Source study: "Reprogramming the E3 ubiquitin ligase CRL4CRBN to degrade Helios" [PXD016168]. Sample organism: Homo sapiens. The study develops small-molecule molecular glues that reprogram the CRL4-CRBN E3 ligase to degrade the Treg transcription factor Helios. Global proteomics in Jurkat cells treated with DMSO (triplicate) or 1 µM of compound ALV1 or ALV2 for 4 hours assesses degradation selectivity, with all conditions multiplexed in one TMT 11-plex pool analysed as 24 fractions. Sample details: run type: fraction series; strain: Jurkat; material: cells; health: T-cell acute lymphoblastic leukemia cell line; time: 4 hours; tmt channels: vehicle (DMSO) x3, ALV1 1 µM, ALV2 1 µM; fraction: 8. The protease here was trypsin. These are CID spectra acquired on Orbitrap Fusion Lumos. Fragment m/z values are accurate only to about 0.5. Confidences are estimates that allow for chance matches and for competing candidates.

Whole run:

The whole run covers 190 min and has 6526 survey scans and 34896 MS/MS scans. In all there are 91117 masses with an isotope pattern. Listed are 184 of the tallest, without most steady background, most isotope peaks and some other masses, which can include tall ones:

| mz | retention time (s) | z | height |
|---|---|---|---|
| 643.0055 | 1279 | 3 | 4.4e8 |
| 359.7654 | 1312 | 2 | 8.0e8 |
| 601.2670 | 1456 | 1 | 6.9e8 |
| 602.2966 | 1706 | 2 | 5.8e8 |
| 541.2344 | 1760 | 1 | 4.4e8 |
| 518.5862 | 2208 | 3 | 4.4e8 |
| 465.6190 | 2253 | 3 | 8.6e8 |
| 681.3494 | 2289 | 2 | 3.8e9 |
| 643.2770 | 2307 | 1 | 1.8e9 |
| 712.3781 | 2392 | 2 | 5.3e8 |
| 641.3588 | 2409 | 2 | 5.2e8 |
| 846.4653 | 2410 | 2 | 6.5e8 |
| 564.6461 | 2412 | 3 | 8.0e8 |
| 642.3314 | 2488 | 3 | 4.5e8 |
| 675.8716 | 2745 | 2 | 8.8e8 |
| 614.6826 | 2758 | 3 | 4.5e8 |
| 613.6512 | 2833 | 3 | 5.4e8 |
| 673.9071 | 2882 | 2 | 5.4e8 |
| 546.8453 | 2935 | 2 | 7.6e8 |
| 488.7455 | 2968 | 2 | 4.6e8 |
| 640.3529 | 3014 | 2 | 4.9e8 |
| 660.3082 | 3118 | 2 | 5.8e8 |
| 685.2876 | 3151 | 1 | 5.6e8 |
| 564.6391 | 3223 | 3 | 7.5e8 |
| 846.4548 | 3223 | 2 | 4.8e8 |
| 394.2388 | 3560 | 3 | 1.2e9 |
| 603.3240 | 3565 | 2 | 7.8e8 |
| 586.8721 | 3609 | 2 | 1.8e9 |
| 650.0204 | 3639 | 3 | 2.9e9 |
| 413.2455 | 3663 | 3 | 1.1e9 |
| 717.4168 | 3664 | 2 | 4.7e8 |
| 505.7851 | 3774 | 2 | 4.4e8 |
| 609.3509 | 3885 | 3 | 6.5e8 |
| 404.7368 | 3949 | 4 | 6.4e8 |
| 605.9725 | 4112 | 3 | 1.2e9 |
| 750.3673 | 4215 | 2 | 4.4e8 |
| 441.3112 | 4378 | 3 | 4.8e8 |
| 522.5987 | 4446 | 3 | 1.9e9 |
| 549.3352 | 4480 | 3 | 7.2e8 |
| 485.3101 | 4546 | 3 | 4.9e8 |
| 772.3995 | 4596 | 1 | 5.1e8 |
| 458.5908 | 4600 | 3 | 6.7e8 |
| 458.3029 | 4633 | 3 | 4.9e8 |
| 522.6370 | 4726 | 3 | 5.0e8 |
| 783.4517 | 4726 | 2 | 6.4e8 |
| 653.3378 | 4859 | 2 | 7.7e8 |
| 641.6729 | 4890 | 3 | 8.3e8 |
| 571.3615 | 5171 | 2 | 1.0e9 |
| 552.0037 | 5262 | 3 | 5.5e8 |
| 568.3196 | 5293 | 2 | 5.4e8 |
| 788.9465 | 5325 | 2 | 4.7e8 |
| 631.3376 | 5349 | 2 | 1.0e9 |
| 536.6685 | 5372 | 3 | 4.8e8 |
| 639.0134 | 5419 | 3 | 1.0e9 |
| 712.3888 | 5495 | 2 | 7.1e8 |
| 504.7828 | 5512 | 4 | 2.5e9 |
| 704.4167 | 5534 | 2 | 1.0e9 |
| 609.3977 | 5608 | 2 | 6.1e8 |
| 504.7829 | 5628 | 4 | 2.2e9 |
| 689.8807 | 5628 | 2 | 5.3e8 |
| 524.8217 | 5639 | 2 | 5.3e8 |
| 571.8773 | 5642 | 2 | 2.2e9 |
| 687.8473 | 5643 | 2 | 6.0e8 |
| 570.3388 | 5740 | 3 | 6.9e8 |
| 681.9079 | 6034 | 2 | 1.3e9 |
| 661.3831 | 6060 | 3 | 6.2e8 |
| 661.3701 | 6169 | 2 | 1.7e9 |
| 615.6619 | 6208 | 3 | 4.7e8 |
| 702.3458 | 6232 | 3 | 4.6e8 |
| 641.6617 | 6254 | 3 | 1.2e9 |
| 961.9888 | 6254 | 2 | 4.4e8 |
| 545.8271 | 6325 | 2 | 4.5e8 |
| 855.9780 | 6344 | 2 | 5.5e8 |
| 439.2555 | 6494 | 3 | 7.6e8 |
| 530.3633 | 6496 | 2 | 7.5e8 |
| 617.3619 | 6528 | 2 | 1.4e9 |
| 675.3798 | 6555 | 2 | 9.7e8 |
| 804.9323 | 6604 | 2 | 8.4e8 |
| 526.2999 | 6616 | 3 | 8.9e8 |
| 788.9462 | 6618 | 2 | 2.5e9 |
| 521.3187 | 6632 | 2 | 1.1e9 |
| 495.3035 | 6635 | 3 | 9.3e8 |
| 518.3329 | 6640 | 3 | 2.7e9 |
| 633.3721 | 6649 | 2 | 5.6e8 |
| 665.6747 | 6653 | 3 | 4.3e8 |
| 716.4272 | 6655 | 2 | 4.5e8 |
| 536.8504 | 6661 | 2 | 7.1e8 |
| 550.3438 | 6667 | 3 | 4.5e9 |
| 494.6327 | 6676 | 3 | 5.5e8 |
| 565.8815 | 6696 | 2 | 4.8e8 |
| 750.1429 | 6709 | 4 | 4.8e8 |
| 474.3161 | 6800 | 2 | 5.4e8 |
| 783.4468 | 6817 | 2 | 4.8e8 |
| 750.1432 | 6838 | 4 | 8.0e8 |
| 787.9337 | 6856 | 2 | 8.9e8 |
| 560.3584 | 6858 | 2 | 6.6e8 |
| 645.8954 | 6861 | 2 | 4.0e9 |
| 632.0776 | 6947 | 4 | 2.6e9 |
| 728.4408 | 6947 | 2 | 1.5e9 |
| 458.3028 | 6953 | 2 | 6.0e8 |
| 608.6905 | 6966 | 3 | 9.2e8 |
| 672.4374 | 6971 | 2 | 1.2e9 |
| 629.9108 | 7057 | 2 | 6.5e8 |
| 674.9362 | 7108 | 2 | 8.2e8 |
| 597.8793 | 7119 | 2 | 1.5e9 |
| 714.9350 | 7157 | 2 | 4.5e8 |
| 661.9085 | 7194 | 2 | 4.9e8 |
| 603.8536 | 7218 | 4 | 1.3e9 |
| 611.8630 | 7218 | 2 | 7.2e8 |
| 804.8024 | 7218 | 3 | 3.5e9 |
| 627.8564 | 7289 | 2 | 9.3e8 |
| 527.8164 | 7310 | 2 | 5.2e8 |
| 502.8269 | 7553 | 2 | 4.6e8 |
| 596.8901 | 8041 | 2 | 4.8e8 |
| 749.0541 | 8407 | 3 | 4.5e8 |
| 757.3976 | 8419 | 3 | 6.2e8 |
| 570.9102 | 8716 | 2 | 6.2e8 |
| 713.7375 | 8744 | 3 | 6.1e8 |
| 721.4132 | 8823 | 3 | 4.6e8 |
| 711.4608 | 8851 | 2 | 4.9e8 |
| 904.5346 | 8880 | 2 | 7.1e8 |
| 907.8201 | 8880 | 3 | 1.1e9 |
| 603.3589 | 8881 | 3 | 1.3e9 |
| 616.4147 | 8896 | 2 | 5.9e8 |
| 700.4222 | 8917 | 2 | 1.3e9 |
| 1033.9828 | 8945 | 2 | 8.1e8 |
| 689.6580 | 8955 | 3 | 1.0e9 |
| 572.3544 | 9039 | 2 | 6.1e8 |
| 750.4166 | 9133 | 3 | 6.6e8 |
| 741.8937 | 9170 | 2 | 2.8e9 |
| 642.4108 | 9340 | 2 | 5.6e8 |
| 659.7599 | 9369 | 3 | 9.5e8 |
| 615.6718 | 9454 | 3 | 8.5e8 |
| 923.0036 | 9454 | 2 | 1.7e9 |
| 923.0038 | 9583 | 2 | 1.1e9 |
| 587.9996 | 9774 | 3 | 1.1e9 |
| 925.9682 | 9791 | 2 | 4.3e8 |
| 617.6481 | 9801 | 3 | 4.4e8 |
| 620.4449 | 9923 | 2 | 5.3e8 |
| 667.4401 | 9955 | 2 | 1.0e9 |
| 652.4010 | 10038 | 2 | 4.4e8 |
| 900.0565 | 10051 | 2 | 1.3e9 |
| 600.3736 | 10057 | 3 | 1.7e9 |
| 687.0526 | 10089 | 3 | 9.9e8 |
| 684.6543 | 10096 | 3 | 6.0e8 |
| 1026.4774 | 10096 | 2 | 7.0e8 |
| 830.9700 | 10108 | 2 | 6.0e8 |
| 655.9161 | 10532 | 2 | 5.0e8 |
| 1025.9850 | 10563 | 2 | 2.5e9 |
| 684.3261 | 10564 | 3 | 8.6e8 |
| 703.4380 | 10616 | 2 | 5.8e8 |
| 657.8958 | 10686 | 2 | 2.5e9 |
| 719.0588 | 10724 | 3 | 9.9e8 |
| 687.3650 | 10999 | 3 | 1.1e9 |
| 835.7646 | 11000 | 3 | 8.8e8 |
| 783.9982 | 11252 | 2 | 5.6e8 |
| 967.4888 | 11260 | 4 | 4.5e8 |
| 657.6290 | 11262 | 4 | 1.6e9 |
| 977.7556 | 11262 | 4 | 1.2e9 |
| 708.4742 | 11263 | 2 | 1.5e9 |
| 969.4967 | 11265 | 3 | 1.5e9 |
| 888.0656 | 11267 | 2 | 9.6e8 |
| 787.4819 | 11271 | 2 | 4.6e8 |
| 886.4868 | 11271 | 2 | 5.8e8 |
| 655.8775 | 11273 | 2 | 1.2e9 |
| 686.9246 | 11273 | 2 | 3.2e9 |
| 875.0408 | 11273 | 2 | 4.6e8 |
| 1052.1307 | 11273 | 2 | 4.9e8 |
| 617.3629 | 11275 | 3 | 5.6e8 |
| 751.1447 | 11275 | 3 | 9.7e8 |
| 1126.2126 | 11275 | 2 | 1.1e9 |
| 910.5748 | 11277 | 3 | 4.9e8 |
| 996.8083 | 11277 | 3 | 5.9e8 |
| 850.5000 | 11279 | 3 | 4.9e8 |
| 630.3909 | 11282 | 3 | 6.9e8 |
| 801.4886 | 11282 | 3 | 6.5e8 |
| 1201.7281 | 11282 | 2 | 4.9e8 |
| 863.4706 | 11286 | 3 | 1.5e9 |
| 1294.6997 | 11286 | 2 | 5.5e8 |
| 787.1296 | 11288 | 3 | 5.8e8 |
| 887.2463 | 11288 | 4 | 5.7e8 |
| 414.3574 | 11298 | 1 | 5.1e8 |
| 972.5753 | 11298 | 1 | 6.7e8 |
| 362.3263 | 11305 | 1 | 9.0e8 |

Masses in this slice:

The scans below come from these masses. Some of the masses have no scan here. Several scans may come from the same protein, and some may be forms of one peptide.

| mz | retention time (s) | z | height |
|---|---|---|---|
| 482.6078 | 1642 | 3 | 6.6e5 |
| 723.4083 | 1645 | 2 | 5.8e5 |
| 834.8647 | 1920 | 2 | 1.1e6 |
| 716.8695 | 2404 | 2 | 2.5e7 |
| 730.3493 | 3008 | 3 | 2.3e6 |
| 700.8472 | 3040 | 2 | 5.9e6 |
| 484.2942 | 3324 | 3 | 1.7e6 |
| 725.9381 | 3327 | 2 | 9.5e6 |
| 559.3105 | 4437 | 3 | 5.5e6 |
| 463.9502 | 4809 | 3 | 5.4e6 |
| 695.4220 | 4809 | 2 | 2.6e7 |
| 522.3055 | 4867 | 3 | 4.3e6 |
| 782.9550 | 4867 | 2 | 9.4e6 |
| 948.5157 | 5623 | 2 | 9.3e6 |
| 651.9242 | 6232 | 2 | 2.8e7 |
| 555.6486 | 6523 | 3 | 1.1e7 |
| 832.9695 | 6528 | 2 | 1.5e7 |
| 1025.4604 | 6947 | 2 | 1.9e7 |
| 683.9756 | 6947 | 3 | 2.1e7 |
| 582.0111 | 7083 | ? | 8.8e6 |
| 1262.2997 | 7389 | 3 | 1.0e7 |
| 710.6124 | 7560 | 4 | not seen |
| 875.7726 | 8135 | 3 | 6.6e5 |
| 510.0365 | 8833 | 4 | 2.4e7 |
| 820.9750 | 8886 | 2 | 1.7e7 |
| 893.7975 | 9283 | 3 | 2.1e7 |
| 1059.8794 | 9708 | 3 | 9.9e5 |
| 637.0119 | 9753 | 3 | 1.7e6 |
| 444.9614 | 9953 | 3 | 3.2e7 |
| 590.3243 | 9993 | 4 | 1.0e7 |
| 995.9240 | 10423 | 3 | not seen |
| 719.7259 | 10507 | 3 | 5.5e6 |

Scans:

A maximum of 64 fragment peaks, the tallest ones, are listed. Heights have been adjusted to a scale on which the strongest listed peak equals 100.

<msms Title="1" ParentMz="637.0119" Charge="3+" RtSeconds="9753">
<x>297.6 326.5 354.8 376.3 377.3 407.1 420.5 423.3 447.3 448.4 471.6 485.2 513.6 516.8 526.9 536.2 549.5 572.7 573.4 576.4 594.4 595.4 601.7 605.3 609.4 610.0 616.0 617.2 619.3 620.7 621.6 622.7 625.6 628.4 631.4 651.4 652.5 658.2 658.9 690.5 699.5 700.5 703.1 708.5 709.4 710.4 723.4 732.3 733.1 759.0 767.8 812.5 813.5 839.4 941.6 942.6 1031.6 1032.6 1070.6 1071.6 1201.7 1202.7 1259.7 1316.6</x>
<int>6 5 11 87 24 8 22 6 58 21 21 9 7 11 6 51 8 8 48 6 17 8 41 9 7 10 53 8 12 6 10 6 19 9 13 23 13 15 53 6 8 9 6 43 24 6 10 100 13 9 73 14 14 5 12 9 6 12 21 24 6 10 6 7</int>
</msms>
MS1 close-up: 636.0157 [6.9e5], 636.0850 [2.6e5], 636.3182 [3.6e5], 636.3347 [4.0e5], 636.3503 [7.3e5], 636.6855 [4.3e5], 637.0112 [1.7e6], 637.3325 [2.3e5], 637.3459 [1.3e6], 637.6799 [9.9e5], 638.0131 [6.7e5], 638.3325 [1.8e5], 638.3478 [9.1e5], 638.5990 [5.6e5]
Peak assignments: y1+ +K[+229.1629] 376.3, y2+ +A 447.3, y3+ +M[+15.9949] 594.4, y3++ 297.6, y4+ +G 651.4, y4++ 326.5, y5+ +G 708.5, y5++ 354.8, y6+ +M 839.4, y6++ 420.5, y7++ +E 485.2, y8++ +E 549.5, b4+ 699.5, b5+ +I 812.5, b6+ +E 941.6, b6++ 471.6, b7+ +E 1070.6, b7++ 536.2, b8+ +M 1201.7, b8++ 601.7, b10++ +GG 658.2, b11++ +M[+15.9949] 732.3, b12++ +A 767.8, y3-H2O+ 576.4, y5-H2O+ 690.5, b7-H2O++ 526.9, precursor-H2O+++ 631.4, y1+ isotope 377.3, y2+ isotope 448.4, y3+ isotope 595.4, y5+ isotope 709.4
Candidate peptides:
#1 [+229.1629]-LINEIEEMGGM[+15.9949]AK[+229.1629] - secure, 99%
Source protein: Methylmalonyl-CoA mutase, mitochondrial (MMUT, P22033)

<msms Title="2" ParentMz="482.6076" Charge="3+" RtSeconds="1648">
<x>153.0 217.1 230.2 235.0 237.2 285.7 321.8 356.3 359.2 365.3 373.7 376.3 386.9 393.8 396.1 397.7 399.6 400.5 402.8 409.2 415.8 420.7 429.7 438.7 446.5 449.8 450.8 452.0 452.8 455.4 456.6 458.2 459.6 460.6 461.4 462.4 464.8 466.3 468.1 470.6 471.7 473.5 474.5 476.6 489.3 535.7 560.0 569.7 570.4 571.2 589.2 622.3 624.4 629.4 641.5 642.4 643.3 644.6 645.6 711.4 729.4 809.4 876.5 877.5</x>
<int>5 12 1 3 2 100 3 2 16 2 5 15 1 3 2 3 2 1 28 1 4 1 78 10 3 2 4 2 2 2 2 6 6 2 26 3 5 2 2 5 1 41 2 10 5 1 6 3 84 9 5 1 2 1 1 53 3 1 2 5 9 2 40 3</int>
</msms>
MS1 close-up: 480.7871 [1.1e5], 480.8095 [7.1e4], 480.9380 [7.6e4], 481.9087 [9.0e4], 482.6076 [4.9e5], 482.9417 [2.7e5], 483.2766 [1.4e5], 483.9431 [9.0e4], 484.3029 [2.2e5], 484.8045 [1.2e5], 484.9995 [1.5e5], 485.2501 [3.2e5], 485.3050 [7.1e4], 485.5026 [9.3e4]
Peak assignments: y1+ +K[+229.1629] 376.3, y2+ +P 473.5, y2++ 237.2, y3+ +P 570.4, y3++ 285.7, y4++ +M[+15.9949] 359.2, y5++ +S 402.8, b4+ 642.4, b4++ 321.8, b5+ +S 729.4, b6+ +M[+15.9949] 876.5, b6++ 438.7, y2-H2O+ 455.4, y5-H2O++ 393.8, b5-H2O+ 711.4, b5-H2O++ 356.3, b6-H2O++ 429.7, precursor-H2O+++ 476.6, y2+ isotope 474.5, y3+ isotope 571.2, b4+ isotope 643.3, b6+ isotope 877.5
Candidate peptides:
#1 [+229.1629]-SEPVSM[+15.9949]PPK[+229.1629] - secure, 99%
Source protein: Proto-oncogene vav (VAV1, P15498)

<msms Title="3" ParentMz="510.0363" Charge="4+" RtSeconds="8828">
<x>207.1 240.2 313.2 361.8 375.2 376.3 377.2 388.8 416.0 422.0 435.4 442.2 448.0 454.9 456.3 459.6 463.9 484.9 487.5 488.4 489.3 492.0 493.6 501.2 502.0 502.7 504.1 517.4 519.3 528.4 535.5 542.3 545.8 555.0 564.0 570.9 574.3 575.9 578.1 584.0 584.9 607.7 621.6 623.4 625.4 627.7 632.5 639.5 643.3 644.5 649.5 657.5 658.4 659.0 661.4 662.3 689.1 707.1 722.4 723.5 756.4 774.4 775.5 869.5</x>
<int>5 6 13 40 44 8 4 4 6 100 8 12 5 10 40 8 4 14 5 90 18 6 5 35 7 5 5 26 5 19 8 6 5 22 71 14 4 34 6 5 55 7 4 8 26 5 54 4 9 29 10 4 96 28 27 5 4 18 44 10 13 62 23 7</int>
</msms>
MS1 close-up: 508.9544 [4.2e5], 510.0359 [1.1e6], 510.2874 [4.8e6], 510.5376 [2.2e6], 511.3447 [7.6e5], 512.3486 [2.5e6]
Peak assignments: y3+ +SLR 375.2, y4+ +L 488.4, y5+ +H 625.4, y5++ 313.2, y6+ +P 722.4, y6++ 361.8, y7+ +F 869.5, y8++ +L 492.0, y10++ +GS 564.0, y11++ +H 632.5, y11+++ 422.0, y12++ +L 689.1, b3+ +[+229.1629]-WAS 574.3, b4+ +S 661.4, b5+ +L 774.4, b6++ +H 456.3, b7++ +G 484.9, b8++ +S 528.4, b9++ +L 584.9, b10++ +F 658.4, b11++ +P 707.1, b12+++ +H 517.4, b4-H2O+ 643.3, b5-H2O+ 756.4, b9-H2O++ 575.9, b10-H2O++ 649.5, y10-H2O++ or b13+++ 555.0, y3+ isotope 376.3, y4+ isotope 489.3, b4+ isotope 662.3, y6+ isotope 723.5
Candidate peptides:
#1 [+229.1629]-WASSLHGSLFPHLSLR - secure, 99%
Source protein: Aladin (AAAS, Q9NRG9)

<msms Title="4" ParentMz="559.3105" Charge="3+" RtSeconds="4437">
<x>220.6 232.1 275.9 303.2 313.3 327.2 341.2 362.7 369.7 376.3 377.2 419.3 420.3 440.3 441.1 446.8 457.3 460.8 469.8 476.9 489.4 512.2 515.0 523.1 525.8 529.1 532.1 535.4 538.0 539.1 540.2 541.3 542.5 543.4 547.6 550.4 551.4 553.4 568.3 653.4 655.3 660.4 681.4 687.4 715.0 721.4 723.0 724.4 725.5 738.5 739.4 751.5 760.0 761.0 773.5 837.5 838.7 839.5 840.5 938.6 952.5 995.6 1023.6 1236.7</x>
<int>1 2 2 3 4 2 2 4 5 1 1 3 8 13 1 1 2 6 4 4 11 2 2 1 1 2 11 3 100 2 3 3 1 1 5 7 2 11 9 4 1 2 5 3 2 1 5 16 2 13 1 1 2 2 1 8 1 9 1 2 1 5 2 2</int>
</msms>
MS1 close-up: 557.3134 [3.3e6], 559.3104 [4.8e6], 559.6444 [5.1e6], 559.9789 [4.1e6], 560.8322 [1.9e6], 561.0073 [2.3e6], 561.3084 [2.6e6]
Peak assignments: y3+ +AGR 303.2, y4+ +H 440.3, y5+ +Q 568.3, y6+ +L 681.4, y7+ +G 738.5, y7++ 369.7, y8+ +T 839.5, y8++ 420.3, y9+ +L 952.5, y9++ 476.9, y10+ +A 1023.6, b2+ +[+229.1629]-M[+15.9949]Y 540.2, b3+ +I 653.4, b4+ +A 724.4, b4++ 362.7, b5+ +L 837.5, b5++ 419.3, b6+ +T 938.6, b6++ 469.8, b7+ +G 995.6, b9+ +LQ 1236.7, b10++ +H 687.4, b11++ +A 723.0, b6-H2O++ 460.8, b7-H2O++ 489.4, precursor-H2O+++ 553.4, y4+ isotope 441.1, b4+ isotope 725.5, y7+ isotope 739.4, b5+ isotope 838.7, y8+ isotope 840.5
Candidate peptides:
#1 [+229.1629]-M[+15.9949]YIALTGLQHAGR - secure, 99%
Source protein: Complex I assembly factor ACAD9, mitochondrial (ACAD9, Q9H845)

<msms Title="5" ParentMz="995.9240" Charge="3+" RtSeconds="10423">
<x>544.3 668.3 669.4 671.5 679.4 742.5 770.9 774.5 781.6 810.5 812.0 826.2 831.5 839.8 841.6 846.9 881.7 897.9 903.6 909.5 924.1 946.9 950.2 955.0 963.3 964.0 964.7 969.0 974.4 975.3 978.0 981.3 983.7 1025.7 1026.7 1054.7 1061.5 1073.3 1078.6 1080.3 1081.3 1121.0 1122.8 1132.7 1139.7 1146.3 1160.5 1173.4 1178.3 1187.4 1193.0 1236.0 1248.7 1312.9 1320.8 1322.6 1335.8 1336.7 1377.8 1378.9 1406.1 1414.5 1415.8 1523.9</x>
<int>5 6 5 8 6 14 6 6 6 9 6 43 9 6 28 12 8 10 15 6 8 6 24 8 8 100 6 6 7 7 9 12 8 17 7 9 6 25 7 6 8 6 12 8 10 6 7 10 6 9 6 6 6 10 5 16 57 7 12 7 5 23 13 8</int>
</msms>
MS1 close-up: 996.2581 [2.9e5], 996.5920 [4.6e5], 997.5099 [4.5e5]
Peak assignments: y4+ 544.3, y9+ 1025.7, y10+ +N 1139.7, y12+ +PV 1335.8, y12++ 668.3, y13++ +K[+229.1629] 846.9, y14++ +I 903.6, y18++ 1122.8, y19++ +E 1187.4, y22++ +AAQ 1322.6, b5+ 742.5, b11++ 826.2, b13++ +PV 924.1, b14++ +N 981.3, y7+ or b6+ 841.6, y17++ or b16++ 1073.3, y9+ isotope 1026.7, y12+ isotope 1336.7
Candidate peptides:
#1 [+229.1629]-IAAQEVPIEIK[+229.1629]PVNPSPLSQLQR - secure, 99%
Source protein: Acyl-coenzyme A thioesterase 8 (ACOT8, O14734)

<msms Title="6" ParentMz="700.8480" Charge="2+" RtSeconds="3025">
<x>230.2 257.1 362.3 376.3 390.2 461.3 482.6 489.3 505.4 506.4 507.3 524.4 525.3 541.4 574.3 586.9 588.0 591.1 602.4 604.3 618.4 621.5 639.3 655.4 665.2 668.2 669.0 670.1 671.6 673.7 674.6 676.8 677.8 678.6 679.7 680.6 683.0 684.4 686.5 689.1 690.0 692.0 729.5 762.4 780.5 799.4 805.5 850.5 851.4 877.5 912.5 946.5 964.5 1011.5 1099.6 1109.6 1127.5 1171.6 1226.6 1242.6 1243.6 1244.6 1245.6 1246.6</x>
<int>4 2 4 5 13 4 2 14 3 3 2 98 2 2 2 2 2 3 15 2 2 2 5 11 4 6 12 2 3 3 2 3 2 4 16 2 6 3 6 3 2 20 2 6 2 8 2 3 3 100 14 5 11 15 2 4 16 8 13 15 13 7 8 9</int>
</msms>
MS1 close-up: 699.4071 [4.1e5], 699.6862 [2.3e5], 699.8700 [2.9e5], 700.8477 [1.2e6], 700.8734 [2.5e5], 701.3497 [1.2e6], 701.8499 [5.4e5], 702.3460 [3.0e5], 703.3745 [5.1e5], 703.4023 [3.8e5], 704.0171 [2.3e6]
Peak assignments: y4+ 524.4, y5+ +D 639.3, y6+ +C[+57.0215] 799.4, y7+ +I 912.5, y8+ +V 1011.5, b1+ +[+229.1629]-C[+57.0215] 390.2, b2+ +V 489.3, b3+ +I 602.4, b4+ +C[+57.0215] 762.4, b5+ +D 877.5, b6+ +S 964.5, b7+ +Y 1127.5, b8+ +V 1226.6, b6-H2O+ 946.5, b7-H2O+ 1109.6, a1+ 362.3, a2+ 461.3, a7+ 1099.6, precursor-H2O++ 692.0, y4+ isotope 525.3
Candidate peptides:
#1 [+229.1629]-C[+57.0215]VIC[+57.0215]DSYVR - secure, 99%
Source protein: PHD finger-like domain-containing protein 5A (PHF5A, Q7RTV0)

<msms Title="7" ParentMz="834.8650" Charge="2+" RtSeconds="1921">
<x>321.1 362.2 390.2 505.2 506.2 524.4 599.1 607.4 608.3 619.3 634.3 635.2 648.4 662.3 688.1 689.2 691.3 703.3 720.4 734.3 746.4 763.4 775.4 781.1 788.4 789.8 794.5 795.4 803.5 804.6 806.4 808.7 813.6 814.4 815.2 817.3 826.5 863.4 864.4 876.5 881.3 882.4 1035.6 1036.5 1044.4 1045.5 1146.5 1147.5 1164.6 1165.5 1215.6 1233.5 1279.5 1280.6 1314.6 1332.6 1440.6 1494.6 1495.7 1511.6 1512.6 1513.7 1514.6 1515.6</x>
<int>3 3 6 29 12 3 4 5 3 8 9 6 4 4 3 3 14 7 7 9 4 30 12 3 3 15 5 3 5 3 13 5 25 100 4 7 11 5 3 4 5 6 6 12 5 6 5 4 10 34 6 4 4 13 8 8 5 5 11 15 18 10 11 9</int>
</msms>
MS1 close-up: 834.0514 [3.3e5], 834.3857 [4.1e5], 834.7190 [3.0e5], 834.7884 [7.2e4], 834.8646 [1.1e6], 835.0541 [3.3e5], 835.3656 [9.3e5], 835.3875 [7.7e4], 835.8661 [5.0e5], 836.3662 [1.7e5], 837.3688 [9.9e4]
Peak assignments: y4+ 524.4, y6+ +YT 788.4, y8+ +C[+57.0215]S 1035.6, y9+ +E 1164.6, y10+ +D 1279.5, b1+ +[+229.1629]-C[+57.0215] 390.2, b2+ +D 505.2, b3+ +E 634.3, b4+ +C[+57.0215] 794.5, b5+ +S 881.3, b6+ +Y 1044.4, b10+ 1494.6, y2-NH3+ 321.1, y5-H2O+ 607.4, y9-H2O+ 1146.5, b5-H2O+ 863.4, a1+ 362.2, b2+ isotope 506.2, b4+ isotope 795.4
Candidate peptides:
#1 [+229.1629]-C[+57.0215]DEC[+57.0215]SYTSVYR - secure, 99%
Source protein: Zinc finger protein 335 (ZNF335, Q9H4Z2)

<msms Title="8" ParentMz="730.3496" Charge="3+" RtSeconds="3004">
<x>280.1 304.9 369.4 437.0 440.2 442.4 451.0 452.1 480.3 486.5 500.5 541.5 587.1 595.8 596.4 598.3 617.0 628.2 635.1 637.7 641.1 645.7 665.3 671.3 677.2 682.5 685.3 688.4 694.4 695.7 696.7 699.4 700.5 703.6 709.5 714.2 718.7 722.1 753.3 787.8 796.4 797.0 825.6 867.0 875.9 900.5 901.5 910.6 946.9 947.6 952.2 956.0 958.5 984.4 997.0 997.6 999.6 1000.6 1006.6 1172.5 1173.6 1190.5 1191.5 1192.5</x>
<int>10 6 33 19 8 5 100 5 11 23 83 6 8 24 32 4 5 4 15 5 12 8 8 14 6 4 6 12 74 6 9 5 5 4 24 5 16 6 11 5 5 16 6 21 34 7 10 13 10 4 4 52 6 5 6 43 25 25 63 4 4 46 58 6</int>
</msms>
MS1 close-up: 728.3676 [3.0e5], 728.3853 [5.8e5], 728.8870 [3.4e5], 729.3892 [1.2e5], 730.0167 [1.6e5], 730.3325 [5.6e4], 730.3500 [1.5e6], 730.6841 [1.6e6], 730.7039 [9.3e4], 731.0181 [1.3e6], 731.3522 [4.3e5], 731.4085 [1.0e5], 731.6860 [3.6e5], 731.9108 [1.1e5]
Peak assignments: y2+ +TC[+57.0215] 280.1, y3+ +C[+57.0215] 440.2, y5+ +GT 598.3, y6+ +S 685.3, y9+ +AHL 1006.6, y11+ +PS 1190.5, y11++ 595.8, y12++ +V 645.7, b2+ +[+229.1629]-LH 480.3, b3++ +Q 304.9, b4++ +E 369.4, b5+ +Y 900.5, b5++ 451.0, b6+ +V 999.6, b6++ 500.5, b10++ 696.7, b11++ +L 753.3, b14++ +SGT 875.9, b16+++ +C[+57.0215]T 671.3, y11-H2O+ 1172.5, y11-H2O++ 587.1, a4+ 709.5, b15-H2O++ or b15-NH3++ 946.9
Candidate peptides:
#1 [+229.1629]-LHQEYVPSAHLSGTC[+57.0215]TC[+57.0215] - secure, 99%
Source protein: WD repeat-containing protein 43 (WDR43, Q15061)

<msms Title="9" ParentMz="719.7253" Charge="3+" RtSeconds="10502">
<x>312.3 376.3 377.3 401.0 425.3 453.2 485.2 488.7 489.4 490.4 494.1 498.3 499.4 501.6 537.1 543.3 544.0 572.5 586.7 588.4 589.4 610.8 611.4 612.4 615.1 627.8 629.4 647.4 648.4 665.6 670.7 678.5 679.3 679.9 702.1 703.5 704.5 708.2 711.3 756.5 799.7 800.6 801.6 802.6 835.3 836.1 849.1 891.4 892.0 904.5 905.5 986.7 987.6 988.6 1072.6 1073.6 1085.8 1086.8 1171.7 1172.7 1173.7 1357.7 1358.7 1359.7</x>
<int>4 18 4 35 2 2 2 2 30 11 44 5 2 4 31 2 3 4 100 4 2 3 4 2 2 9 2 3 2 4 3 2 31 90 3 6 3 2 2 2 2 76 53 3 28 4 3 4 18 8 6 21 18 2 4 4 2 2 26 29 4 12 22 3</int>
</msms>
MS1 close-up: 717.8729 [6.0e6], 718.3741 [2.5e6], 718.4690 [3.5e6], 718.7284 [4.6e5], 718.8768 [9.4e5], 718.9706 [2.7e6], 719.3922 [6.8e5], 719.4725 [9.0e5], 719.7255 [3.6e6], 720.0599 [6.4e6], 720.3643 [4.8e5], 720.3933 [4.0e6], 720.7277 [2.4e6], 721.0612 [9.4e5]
Peak assignments: y1+ +K[+229.1629] 376.3, y2+ +I 489.4, y3+ +V 588.4, y4+ +D 703.5, y5+ +P 800.6, y5++ 401.0, y6+ +W 986.7, y6++ 494.1, y7+ +V 1085.8, y9++ +PA 627.8, y12++ +SPC[+57.0215] 799.7, b4+ 647.4, b6+ +PC[+57.0215] 904.5, b8+ +PA 1072.6, b8++ 537.1, b9+ +V 1171.7, b9++ 586.7, b10+ +W 1357.7, b10++ 679.3, b13++ +PDV 835.3, y1+ isotope 377.3, y2+ isotope 490.4, b4+ isotope 648.4, y4+ isotope 704.5, b6+ isotope 905.5
Candidate peptides:
#1 [+229.1629]-LC[+57.0215]GSPC[+57.0215]PAVWPDVIK[+229.1629] - favoured, 70%
#2 [+229.1629]-IC[+57.0215]GSPC[+57.0215]PAVWPDVIK[+229.1629] - outside chance, 30%
The sequence fits with Ile and with Leu.
Source protein: Cyclin-dependent kinase 12 (CDK12, Q9NYV4) (or a close relative)

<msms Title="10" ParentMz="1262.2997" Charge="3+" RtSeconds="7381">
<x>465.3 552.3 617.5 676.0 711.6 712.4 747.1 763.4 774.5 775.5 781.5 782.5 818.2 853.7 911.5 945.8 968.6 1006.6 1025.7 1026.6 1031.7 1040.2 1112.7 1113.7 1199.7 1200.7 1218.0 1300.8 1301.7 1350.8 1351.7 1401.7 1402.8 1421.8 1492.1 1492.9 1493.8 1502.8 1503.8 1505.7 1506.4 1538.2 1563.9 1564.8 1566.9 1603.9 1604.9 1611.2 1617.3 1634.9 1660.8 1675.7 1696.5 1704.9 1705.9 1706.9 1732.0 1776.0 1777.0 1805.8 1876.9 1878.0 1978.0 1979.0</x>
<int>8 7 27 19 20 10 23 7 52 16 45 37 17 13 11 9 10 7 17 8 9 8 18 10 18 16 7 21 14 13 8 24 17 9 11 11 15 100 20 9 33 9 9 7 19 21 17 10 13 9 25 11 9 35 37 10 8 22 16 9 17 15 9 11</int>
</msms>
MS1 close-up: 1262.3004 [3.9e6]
Peak assignments: none
Candidate peptides: not identified

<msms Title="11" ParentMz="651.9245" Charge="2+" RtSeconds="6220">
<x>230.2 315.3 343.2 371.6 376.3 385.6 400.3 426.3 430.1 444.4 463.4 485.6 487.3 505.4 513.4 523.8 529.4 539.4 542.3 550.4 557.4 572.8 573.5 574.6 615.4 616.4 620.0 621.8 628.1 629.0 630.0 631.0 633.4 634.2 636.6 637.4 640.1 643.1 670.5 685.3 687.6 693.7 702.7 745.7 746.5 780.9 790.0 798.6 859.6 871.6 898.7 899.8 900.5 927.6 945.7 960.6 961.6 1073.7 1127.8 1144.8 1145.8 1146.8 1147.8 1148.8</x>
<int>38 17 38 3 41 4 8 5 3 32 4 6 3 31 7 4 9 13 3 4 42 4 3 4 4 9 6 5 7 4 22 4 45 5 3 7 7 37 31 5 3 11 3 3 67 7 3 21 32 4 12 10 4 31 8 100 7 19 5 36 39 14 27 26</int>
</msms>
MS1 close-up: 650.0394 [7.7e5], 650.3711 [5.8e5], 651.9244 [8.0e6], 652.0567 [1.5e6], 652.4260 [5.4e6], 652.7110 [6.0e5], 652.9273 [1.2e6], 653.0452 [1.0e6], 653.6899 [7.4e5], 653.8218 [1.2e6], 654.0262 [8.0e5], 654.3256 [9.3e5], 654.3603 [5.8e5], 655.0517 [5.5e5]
Peak assignments: y1+ +K[+229.1629] 376.3, y2+ +E 505.4, y3+ +Q 633.4, y4+ +L 746.5, y5+ +I 859.6, y6+ +T 960.6, b1+ +[+229.1629]-I 343.2, b2+ +T 444.4, b3+ +I 557.4, b4+ +L 670.5, b5+ +Q 798.6, b6+ +E 927.6, y2-H2O+ 487.3, y3-H2O+ 615.4, y3-NH3+ 616.4, b2-H2O+ 426.3, b3-H2O+ 539.4, a1+ 315.3, a3+ 529.4, precursor-H2O++ 643.1, y6+ isotope 961.6
Candidate peptides:
#1 [+229.1629]-ITILQEK[+229.1629] - secure, 99%
Source protein: AT-rich interactive domain-containing protein 4B (ARID4B, Q4LE39)

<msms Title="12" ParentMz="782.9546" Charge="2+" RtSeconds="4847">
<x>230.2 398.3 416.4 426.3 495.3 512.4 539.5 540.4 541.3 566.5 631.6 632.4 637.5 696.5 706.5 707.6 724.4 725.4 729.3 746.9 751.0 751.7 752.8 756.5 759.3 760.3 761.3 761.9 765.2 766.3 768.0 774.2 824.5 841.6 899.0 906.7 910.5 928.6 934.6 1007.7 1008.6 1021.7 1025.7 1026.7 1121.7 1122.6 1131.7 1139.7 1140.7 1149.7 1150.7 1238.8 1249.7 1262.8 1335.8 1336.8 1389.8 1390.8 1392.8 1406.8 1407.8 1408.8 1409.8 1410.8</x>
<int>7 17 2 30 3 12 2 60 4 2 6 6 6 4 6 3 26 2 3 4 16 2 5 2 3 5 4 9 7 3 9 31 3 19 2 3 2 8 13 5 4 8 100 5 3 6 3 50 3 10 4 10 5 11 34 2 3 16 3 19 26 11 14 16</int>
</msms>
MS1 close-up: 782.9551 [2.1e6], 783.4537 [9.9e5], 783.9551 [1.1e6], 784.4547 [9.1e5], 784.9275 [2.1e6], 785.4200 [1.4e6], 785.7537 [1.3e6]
Peak assignments: y3+ +LQR 416.4, y5+ +SQ 631.6, y7+ +PL 841.6, y8+ +S 928.6, y9+ +P 1025.7, y10+ +N 1139.7, y11+ +V 1238.8, b2+ +[+229.1629]-PV 426.3, b3+ +N 540.4, b4+ +P 637.5, b5+ +S 724.4, b7+ +PL 934.6, b8+ +S 1021.7, b9+ +Q 1149.7, b10+ +L 1262.8, b11+ +Q 1390.8, y7-NH3+ 824.5, y8-H2O+ 910.5, y9-H2O+ 1007.7, y10-NH3+ 1122.6, b5-H2O+ 706.5, b9-H2O+ 1131.7, a3+ 512.4, a5+ 696.5, a7+ 906.7, a2+ or y3-H2O+ 398.3, precursor-H2O++ 774.2, b3+ isotope 541.3, b5-H2O+ isotope 707.6, b5+ isotope 725.4, y9+ isotope 1026.7, y10+ isotope 1140.7, b9+ isotope 1150.7
Candidate peptides:
#1 [+229.1629]-PVNPSPLSQLQR - secure, 99%
Source protein: Acyl-coenzyme A thioesterase 8 (ACOT8, O14734)

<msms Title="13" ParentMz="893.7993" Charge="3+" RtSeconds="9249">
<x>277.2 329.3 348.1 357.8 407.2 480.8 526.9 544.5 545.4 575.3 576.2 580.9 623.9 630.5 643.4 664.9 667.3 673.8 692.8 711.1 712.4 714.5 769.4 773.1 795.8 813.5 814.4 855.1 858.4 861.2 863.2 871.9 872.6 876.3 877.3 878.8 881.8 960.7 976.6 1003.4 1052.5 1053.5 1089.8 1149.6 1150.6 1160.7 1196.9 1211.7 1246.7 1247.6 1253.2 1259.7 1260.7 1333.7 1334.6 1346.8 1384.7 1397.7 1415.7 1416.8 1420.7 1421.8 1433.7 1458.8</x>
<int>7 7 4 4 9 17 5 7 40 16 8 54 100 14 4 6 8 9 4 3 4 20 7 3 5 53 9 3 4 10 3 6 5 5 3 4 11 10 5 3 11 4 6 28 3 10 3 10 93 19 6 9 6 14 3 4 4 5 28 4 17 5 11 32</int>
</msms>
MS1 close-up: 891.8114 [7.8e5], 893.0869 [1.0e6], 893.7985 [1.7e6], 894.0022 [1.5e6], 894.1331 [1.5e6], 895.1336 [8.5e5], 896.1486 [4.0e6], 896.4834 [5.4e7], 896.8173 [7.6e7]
Peak assignments: y6+ 769.4, y9+ +PAD 1052.5, y9++ 526.9, y10+ +P 1149.6, y10++ 575.3, y11+ +P 1246.7, y11++ 623.9, y12+ +S 1333.7, y12++ 667.3, y13+ +S 1420.7, y13++ 711.1, b4+ 643.4, b5+ +A 714.5, b6+ +V 813.5, b6++ 407.2, b7+ +F 960.7, b7++ 480.8, b8++ +E 545.4, b9+ +A 1160.7, b9++ 580.9, b10+ +V 1259.7, b10++ 630.5, b11+ +S 1346.8, b11++ 673.8, b12+ +S 1433.7, b15++ +PPP 863.2, b21++ 1196.9, b22++ +L 1253.2, b11-H2O++ 664.9, b12-H2O+ 1415.7, b6+ isotope 814.4, y9+ isotope 1053.5, y10+ isotope 1150.6, y11+ isotope 1247.6, b10+ isotope 1260.7, y12+ isotope 1334.6, b12-H2O+ isotope 1416.8, y13+ isotope 1421.8
Candidate peptides:
#1 [+229.1629]-QADVAVFEAVSSPPPADLC[+57.0215]HALR - secure, 99%
Source protein: Elongation factor 1-beta (EEF1B2, P24534)

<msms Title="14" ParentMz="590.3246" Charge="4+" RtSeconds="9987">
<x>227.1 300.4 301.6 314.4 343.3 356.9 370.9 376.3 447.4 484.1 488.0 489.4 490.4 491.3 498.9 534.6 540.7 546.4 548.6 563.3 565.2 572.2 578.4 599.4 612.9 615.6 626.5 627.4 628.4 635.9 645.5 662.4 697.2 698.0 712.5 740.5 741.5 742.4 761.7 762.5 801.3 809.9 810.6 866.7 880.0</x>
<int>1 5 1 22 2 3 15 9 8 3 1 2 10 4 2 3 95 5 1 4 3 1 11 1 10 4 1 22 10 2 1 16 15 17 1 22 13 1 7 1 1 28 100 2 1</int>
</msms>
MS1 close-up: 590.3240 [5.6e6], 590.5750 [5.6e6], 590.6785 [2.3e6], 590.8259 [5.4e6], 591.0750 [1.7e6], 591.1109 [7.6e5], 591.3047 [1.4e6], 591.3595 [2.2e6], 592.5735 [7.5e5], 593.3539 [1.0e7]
Peak assignments: y10++ 615.6, y11++ +Y 697.2, y12++ +E 761.7, y13++ +P 809.9, y13+++ 540.7, y14++ +L 866.7, y14+++ 578.4, b2+ +[+229.1629]-LF 490.4, b3+ +H 627.4, b4+ +L 740.5, b4++ 370.9, b6++ +PE 484.1, b2+ isotope 491.3, b3+ isotope 628.4, b4+ isotope 741.5
Candidate peptides:
#1 [+229.1629]-LFHLPEYTWR[+28.0313]LPC[+57.0215]GGVR - probable, 85%
Source protein: TNFAIP3-interacting protein 1 (TNIP1, Q15025)

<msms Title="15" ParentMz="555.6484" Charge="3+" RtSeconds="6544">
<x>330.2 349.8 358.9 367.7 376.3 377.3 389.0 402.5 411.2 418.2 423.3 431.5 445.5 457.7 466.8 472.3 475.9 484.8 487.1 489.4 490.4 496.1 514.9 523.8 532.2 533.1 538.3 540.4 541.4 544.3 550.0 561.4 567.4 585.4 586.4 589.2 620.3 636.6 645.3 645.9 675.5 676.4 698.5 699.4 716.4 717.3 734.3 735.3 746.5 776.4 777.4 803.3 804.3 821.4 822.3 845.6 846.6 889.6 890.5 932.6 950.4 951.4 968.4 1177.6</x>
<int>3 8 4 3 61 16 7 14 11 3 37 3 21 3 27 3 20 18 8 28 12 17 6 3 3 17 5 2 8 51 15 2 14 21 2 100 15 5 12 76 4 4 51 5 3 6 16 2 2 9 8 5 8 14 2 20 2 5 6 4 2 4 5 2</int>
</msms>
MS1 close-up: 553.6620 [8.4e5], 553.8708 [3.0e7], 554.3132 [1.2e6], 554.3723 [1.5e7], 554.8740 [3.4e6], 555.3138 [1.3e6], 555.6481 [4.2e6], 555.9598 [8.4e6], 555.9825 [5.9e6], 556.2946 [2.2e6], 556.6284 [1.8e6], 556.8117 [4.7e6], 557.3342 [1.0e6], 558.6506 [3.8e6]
Peak assignments: y1+ +K[+229.1629] 376.3, y2+ +L 489.4, y4+ +DA 675.5, y8++ 538.3, b7++ 496.1, b9++ +DA 589.2, b10++ +L 645.3, y2-NH3+ 472.3, b8-H2O++ 544.3, y6++ or b6++ 445.5, y5+ or b5+ 776.4, precursor-H2O+++ 550.0, y1+ isotope 377.3, y2+ isotope 490.4
Candidate peptides:
#1 [+229.1629]-C[+57.0215]TVGEITDALK[+229.1629] - probable, 90%
Source protein: Methylmalonyl-CoA mutase, mitochondrial (MMUT, P22033)

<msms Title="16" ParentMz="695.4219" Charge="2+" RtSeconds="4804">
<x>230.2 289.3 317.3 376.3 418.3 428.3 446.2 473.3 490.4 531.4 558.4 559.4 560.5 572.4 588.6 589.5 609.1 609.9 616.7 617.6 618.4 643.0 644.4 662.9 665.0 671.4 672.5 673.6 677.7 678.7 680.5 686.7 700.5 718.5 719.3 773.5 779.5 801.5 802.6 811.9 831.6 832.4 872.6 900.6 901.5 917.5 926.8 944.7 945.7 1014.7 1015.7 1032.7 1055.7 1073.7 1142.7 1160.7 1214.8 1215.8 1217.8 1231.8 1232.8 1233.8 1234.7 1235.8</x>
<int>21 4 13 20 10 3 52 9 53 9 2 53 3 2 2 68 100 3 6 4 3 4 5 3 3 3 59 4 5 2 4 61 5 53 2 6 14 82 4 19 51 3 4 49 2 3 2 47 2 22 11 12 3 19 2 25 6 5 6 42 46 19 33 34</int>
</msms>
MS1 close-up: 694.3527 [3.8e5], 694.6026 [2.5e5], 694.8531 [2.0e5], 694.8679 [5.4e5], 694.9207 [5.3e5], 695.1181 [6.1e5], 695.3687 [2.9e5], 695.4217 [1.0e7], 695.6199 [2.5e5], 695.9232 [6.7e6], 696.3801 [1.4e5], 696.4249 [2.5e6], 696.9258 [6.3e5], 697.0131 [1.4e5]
Peak assignments: y1+ +K[+229.1629] 376.3, y2+ +N 490.4, y3+ +V 589.5, y4+ +E 718.5, y5+ +L 831.6, y6+ +L 944.7, y7+ +E 1073.7, b1+ +[+229.1629]-S 317.3, b2+ +E 446.2, b3+ +L 559.4, b4+ +L 672.5, b5+ +E 801.5, b6+ +V 900.6, b7+ +N 1014.7, y2-NH3+ 473.3, y3-NH3+ 572.4, y4-H2O+ 700.5, y7-H2O+ 1055.7, b2-H2O+ 428.3, a1+ 289.3, a2+ 418.3, a3+ 531.4, a5+ 773.5, a6+ 872.6, precursor-H2O++ 686.7, b3+ isotope 560.5, b4+ isotope 673.6, y4+ isotope 719.3, b5+ isotope 802.6, y5+ isotope 832.4, b6+ isotope 901.5, y6+ isotope 945.7, b7+ isotope 1015.7
Candidate peptides:
#1 [+229.1629]-SELLEVNK[+229.1629] - secure, 99%
Source protein: TNFAIP3-interacting protein 1 (TNIP1, Q15025)

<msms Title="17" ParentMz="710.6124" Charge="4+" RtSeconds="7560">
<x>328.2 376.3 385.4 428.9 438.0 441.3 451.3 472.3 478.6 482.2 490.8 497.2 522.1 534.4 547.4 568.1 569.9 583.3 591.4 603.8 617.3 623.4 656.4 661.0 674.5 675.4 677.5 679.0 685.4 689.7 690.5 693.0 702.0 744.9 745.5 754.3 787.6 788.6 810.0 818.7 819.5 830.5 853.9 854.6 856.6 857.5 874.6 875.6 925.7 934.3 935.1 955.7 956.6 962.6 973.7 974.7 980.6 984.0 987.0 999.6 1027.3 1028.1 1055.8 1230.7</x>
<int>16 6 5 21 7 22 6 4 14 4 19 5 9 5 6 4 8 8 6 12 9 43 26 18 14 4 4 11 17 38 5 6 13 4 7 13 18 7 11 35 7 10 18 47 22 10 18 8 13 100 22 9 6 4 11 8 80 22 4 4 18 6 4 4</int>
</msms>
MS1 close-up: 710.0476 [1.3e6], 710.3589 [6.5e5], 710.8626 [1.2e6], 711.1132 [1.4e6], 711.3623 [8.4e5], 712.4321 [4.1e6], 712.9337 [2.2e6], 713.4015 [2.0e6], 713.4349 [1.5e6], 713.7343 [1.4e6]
Peak assignments: y4+ 482.2, y12++ 689.7, y13++ +E 754.3, y14++ +E 818.7, y15++ +A 853.9, y16++ +C[+57.0215] 934.3, y16+++ 623.4, y18++ +SV 1027.3, y18+++ 685.4, b2+ +[+229.1629]-LE 472.3, b4+ +TT 674.5, b5+ +L 787.6, b6+ +S 874.6, b7+ +V 973.7, b17++ 1055.8, y3-NH3+ 328.2, b6-H2O+ 856.6, b7-H2O+ 955.7, b4-H2O+ or y17+++ 656.4, b4+ isotope 675.4, b5+ isotope 788.6, b6-H2O+ isotope 857.5, b6+ isotope 875.6, b7-H2O+ isotope 956.6, b7+ isotope 974.7
Candidate peptides:
#1 [+229.1629]-LETTLSVC[+57.0215]AEEPDHGQLFTHLGR - secure, 99%
Source protein: TNFAIP3-interacting protein 1 (TNIP1, Q15025)

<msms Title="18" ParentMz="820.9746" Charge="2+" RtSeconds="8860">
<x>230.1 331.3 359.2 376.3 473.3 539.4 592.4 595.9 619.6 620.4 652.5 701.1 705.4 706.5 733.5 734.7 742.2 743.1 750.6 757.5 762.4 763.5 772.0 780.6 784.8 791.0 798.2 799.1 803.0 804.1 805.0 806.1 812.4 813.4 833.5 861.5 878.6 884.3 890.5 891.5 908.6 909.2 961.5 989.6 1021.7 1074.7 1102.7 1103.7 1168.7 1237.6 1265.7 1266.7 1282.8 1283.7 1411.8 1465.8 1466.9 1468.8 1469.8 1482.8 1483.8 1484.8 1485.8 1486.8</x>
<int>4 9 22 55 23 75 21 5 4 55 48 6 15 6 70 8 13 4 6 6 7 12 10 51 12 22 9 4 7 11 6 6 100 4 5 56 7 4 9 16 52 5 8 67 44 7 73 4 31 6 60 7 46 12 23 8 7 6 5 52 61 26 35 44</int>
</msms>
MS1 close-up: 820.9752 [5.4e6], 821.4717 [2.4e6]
Peak assignments: y1+ +K[+229.1629] 376.3, y2+ +Y 539.4, y3+ +L 652.5, y4+ +Q 780.6, y5+ +Q 908.6, y6+ +L 1021.7, y7+ +F 1168.7, y8+ +N 1282.8, b1+ +[+229.1629]-E 359.2, b2+ +N 473.3, b3+ +F 620.4, b4+ +L 733.5, b5+ +Q 861.5, b6+ +Q 989.6, b7+ +L 1102.7, b8+ +Y 1265.7, y4-H2O+ 762.4, y4-NH3+ 763.5, y5-H2O+ 890.5, y5-NH3+ 891.5, a1+ 331.3, a3+ 592.4, a4+ 705.4, a5+ 833.5, a6+ 961.5, a7+ 1074.7, precursor-H2O++ 812.4, b7+ isotope 1103.7, b8+ isotope 1266.7, y8+ isotope 1283.7
Candidate peptides:
#1 [+229.1629]-ENFLQQLYK[+229.1629] - secure, 99%
Source protein: AT-rich interactive domain-containing protein 4B (ARID4B, Q4LE39)

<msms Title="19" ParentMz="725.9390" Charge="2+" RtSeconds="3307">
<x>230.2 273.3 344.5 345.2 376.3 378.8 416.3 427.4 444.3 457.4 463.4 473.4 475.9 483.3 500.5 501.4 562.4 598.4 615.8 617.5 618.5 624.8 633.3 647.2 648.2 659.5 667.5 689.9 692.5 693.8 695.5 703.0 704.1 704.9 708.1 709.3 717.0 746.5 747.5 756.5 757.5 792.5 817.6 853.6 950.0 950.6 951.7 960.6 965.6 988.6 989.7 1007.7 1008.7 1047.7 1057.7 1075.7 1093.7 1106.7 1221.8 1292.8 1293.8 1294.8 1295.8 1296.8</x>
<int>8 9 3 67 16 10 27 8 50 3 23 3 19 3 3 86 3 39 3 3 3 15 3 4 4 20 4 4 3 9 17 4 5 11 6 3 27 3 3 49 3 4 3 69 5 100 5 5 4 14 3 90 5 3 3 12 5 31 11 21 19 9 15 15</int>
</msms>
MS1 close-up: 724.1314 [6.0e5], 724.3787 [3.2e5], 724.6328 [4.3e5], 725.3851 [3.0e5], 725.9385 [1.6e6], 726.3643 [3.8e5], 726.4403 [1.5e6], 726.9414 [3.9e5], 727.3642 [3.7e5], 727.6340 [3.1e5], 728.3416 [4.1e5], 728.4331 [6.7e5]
Peak assignments: y1+ +K[+229.1629] 376.3, y2+ +S 463.4, y3+ +V 562.4, y4+ +P 659.5, y5+ +P 756.5, y5++ 378.8, y6+ +P 853.6, y7+ +P 950.6, y7++ 475.9, y8+ +G 1007.7, y9+ +V 1106.7, b1+ +[+229.1629]-D 345.2, b2+ +V 444.3, b3+ +G 501.4, b4+ +P 598.4, b5+ +P 695.5, b6+ +P 792.5, b8+ +PV 988.6, b9+ +S 1075.7, b3-H2O+ 483.3, b9-H2O+ 1057.7, a2+ 416.3, a3+ 473.4, a5+ 667.5, a8+ 960.6, a9+ 1047.7, precursor-H2O++ 717.0, y5+ isotope 757.5, y7+ isotope 951.7, y8+ isotope 1008.7
Candidate peptides:
#1 [+229.1629]-DVGPPPPVSK[+229.1629] - secure, 99%
Source protein: Pyruvate dehydrogenase protein X component, mitochondrial (PDHX, O00330)

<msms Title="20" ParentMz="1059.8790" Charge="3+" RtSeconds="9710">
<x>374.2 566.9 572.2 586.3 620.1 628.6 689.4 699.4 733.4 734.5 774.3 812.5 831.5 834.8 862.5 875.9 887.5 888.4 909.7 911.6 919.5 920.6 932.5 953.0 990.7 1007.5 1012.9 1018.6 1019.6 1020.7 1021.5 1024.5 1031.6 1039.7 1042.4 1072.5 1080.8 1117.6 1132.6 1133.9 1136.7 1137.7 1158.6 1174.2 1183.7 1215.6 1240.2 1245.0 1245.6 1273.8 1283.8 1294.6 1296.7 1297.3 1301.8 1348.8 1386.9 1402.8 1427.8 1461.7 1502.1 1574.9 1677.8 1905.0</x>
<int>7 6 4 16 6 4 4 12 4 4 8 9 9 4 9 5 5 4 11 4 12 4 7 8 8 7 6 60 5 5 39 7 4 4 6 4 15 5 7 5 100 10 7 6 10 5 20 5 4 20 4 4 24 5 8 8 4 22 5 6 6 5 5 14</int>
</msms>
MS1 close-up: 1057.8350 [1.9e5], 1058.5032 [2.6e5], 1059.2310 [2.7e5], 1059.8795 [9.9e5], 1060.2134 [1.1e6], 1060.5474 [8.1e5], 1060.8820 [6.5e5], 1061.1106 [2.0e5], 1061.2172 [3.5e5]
Peak assignments: y3+ +QAR 374.2, y5+ +PD 586.3, y6+ +L 699.4, y7+ +L 812.5, y8+ +V 911.6, y9+ +Q 1039.7, y10+ +P 1136.7, y11+ +H 1273.8, y12+ +I 1386.9, y19++ 1080.8, y21++ +GV 1158.6, b4+ 733.4, b5+ +E 862.5, b6+ +G 919.5, b7+ +V 1018.6, b10+ +PSV 1301.8, b11+ +C[+57.0215] 1461.7, b13+ +SE 1677.8, b15+ +NI 1905.0, b15++ 953.0, b16++ +H 1021.5, b19++ +PQV 1183.7, b20++ +L 1240.2, b21++ +L 1296.7, b23++ +PD 1402.8, b10-H2O+ 1283.8, b14-H2O++ 887.5, b6+ isotope 920.6, b7+ isotope 1019.6, y10+ isotope 1137.7
Candidate peptides:
#1 [+229.1629]-FENLEGVPSVC[+57.0215]SENIHPQVLLPDQAR - secure, 99%
Source protein: Zinc finger protein 263 (ZNF263, O14978)

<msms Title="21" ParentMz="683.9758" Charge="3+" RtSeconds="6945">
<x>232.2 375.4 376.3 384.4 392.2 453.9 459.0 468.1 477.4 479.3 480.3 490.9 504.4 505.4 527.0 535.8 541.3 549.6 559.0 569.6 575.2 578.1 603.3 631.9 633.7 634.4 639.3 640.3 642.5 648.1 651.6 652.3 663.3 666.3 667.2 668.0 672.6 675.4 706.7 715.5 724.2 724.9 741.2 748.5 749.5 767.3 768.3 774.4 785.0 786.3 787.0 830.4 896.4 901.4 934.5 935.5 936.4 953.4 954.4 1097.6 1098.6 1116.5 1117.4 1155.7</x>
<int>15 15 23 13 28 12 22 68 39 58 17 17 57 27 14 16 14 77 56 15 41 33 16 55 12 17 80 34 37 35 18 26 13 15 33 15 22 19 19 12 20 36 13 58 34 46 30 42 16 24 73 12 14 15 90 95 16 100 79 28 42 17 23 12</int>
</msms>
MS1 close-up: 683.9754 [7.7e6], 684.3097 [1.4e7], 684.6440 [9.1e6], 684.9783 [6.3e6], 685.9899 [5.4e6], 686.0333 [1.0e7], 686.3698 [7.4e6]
Peak assignments: y2+ +GR 232.2, y3+ +C[+57.0215] 392.2, y4+ +S 479.3, y5+ +C[+57.0215] 639.3, y6+ +Q 767.3, y6++ 384.4, y7+ +E 896.4, y8+ +G 953.4, y8++ 477.4, y9+ +Y 1116.5, y9++ 559.0, b4+ 634.4, b5+ +N 748.5, b6+ +W 934.5, b7+ +Y 1097.6, b7++ 549.6, b8++ +G 578.1, b9++ +E 642.5, b10++ +Q 706.7, b11++ +C[+57.0215] 786.3, y4+ isotope 480.3, y5+ isotope 640.3, b5+ isotope 749.5, y6+ isotope 768.3
Candidate peptides:
#1 [+229.1629]-LGSFNWYGEQC[+57.0215]SC[+57.0215]GR - secure, 99%
Source protein: Dual specificity protein phosphatase 12 (DUSP12, Q9UNI6)

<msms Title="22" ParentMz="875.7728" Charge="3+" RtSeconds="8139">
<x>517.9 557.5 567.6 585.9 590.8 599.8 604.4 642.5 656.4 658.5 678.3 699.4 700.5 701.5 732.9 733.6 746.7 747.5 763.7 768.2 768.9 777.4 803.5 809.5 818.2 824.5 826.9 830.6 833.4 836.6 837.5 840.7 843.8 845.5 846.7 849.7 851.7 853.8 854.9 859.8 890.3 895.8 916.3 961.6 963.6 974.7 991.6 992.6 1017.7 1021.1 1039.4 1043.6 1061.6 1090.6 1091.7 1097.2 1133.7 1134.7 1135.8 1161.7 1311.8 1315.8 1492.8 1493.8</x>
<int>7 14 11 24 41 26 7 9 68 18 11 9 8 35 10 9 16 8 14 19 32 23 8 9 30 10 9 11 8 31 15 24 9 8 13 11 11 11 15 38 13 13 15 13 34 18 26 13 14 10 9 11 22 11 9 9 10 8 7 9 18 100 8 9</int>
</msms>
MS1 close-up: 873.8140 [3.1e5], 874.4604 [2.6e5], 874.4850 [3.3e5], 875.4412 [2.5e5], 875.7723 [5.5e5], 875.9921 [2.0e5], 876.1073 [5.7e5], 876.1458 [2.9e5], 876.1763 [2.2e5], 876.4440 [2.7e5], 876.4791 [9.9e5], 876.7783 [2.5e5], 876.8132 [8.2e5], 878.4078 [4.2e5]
Peak assignments: y5+ 678.3, y6+ +V 777.4, y7+ +L 890.3, y8+ +T 991.6, y9+ +V 1090.6, y10+ +A 1161.7, y16++ 895.8, b4+ 699.4, b5+ +H 836.6, b11++ 732.9, b13++ +AV 818.2, b16++ +TLV 974.7, b17++ +E 1039.4, y12-H2O++ 701.5, b5+ isotope 837.5, y8+ isotope 992.6, y9+ isotope 1091.7
Candidate peptides:
#1 [+229.1629]-VQELHPESGEEAVTLVEDMQR - secure, 99%
Source protein: Zinc finger protein 263 (ZNF263, O14978)

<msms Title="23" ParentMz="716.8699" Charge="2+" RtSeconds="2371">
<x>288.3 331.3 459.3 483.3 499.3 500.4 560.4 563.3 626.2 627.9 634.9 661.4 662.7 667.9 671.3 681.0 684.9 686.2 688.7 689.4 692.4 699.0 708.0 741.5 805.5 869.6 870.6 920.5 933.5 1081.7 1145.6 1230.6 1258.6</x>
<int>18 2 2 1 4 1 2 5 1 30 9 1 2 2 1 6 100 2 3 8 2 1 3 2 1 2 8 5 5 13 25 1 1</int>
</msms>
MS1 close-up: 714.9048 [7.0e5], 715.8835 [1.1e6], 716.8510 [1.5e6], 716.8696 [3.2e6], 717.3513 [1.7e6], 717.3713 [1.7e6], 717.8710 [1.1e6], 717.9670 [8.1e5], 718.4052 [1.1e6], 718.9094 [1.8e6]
Peak assignments: y2+ +LR 288.3, y4+ +PD 500.4, y6+ +IQ 741.5, y7+ +E 870.6, b3+ +[+229.1629]-AM[+15.9949]D 563.3, b4+ +E 692.4, b5+ +I 805.5, b6+ +Q 933.5, b8+ +PD 1145.6, b9+ +L 1258.6, precursor-H2O++ 708.0
Candidate peptides:
#1 [+229.1629]-AM[+15.9949]DEIQPDLR - secure, 99%
Source protein: Vacuolar protein sorting-associated protein 28 homolog (VPS28, Q9UK41)

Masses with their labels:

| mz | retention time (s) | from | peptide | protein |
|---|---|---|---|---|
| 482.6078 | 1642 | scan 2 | [+229.1629]-SEPVSM[+15.9949]PPK[+229.1629] | VAV1 |
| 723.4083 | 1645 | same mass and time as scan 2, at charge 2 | [+229.1629]-SEPVSM[+15.9949]PPK[+229.1629] | VAV1 |
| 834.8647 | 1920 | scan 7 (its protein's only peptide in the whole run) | [+229.1629]-C[+57.0215]DEC[+57.0215]SYTSVYR | ZNF335 (rests on one peptide) |
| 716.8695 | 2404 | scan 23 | [+229.1629]-AM[+15.9949]DEIQPDLR | VPS28 |
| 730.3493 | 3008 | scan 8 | [+229.1629]-LHQEYVPSAHLSGTC[+57.0215]TC[+57.0215] | WDR43 |
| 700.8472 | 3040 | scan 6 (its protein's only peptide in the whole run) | [+229.1629]-C[+57.0215]VIC[+57.0215]DSYVR | PHF5A (rests on one peptide) |
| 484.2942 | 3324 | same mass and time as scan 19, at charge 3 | [+229.1629]-DVGPPPPVSK[+229.1629] | PDHX |
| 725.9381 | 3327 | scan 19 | [+229.1629]-DVGPPPPVSK[+229.1629] | PDHX |
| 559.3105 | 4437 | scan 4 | [+229.1629]-M[+15.9949]YIALTGLQHAGR | ACAD9 |
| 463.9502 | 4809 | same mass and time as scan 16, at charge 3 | [+229.1629]-SELLEVNK[+229.1629] | TNIP1 |
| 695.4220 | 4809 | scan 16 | [+229.1629]-SELLEVNK[+229.1629] | TNIP1 |
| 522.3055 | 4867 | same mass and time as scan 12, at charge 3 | [+229.1629]-PVNPSPLSQLQR | ACOT8 |
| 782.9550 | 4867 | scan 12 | [+229.1629]-PVNPSPLSQLQR | ACOT8 |
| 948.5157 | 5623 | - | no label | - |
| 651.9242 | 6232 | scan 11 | [+229.1629]-ITILQEK[+229.1629] | ARID4B |
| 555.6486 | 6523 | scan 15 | [+229.1629]-C[+57.0215]TVGEITDALK[+229.1629] | MMUT |
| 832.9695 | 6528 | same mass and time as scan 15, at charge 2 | [+229.1629]-C[+57.0215]TVGEITDALK[+229.1629] | MMUT |
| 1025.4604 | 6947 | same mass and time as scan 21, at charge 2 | [+229.1629]-LGSFNWYGEQC[+57.0215]SC[+57.0215]GR | DUSP12 |
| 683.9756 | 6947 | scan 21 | [+229.1629]-LGSFNWYGEQC[+57.0215]SC[+57.0215]GR | DUSP12 |
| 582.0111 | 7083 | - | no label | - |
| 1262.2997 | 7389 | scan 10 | no label | - |
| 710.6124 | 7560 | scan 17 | [+229.1629]-LETTLSVC[+57.0215]AEEPDHGQLFTHLGR | TNIP1 |
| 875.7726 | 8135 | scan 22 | [+229.1629]-VQELHPESGEEAVTLVEDMQR | ZNF263 |
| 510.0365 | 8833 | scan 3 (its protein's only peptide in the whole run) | [+229.1629]-WASSLHGSLFPHLSLR | AAAS (rests on one peptide) |
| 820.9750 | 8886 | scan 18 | [+229.1629]-ENFLQQLYK[+229.1629] | ARID4B |
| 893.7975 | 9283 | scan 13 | [+229.1629]-QADVAVFEAVSSPPPADLC[+57.0215]HALR | EEF1B2 |
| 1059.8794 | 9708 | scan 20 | [+229.1629]-FENLEGVPSVC[+57.0215]SENIHPQVLLPDQAR | ZNF263 |
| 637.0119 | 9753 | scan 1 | [+229.1629]-LINEIEEMGGM[+15.9949]AK[+229.1629] | MMUT |
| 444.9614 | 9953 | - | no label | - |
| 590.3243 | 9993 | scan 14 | [+229.1629]-LFHLPEYTWR[+28.0313]LPC[+57.0215]GGVR | TNIP1 |
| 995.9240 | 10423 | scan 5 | [+229.1629]-IAAQEVPIEIK[+229.1629]PVNPSPLSQLQR | ACOT8 |
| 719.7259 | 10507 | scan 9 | [+229.1629]-LC[+57.0215]GSPC[+57.0215]PAVWPDVIK[+229.1629] (I or L uncertain) | CDK12 (or a close relative) |

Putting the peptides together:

- Scans 1 and 15: 2 peptides of Methylmalonyl-CoA mutase, mitochondrial (MMUT, P22033). These scans cover residues 445-457 and 560-570 of its 750 residues.
- Scans 5 and 12: 2 peptides of Acyl-coenzyme A thioesterase 8 (ACOT8, O14734). These scans cover residues 178-200 of its 319 residues.
- Scans 11 and 18: 2 peptides of AT-rich interactive domain-containing protein 4B (ARID4B, Q4LE39). These scans cover residues 310-318 and 1233-1239 of its 1312 residues.
- Scans 14, 16 and 17: 3 peptides of TNFAIP3-interacting protein 1 (TNIP1, Q15025). These scans cover residues 164-186, 311-318 and 590-606 of its 636 residues.
- Scans 20 and 22: 2 peptides of Zinc finger protein 263 (ZNF263, O14978). These scans cover residues 101-121 and 300-325 of its 683 residues.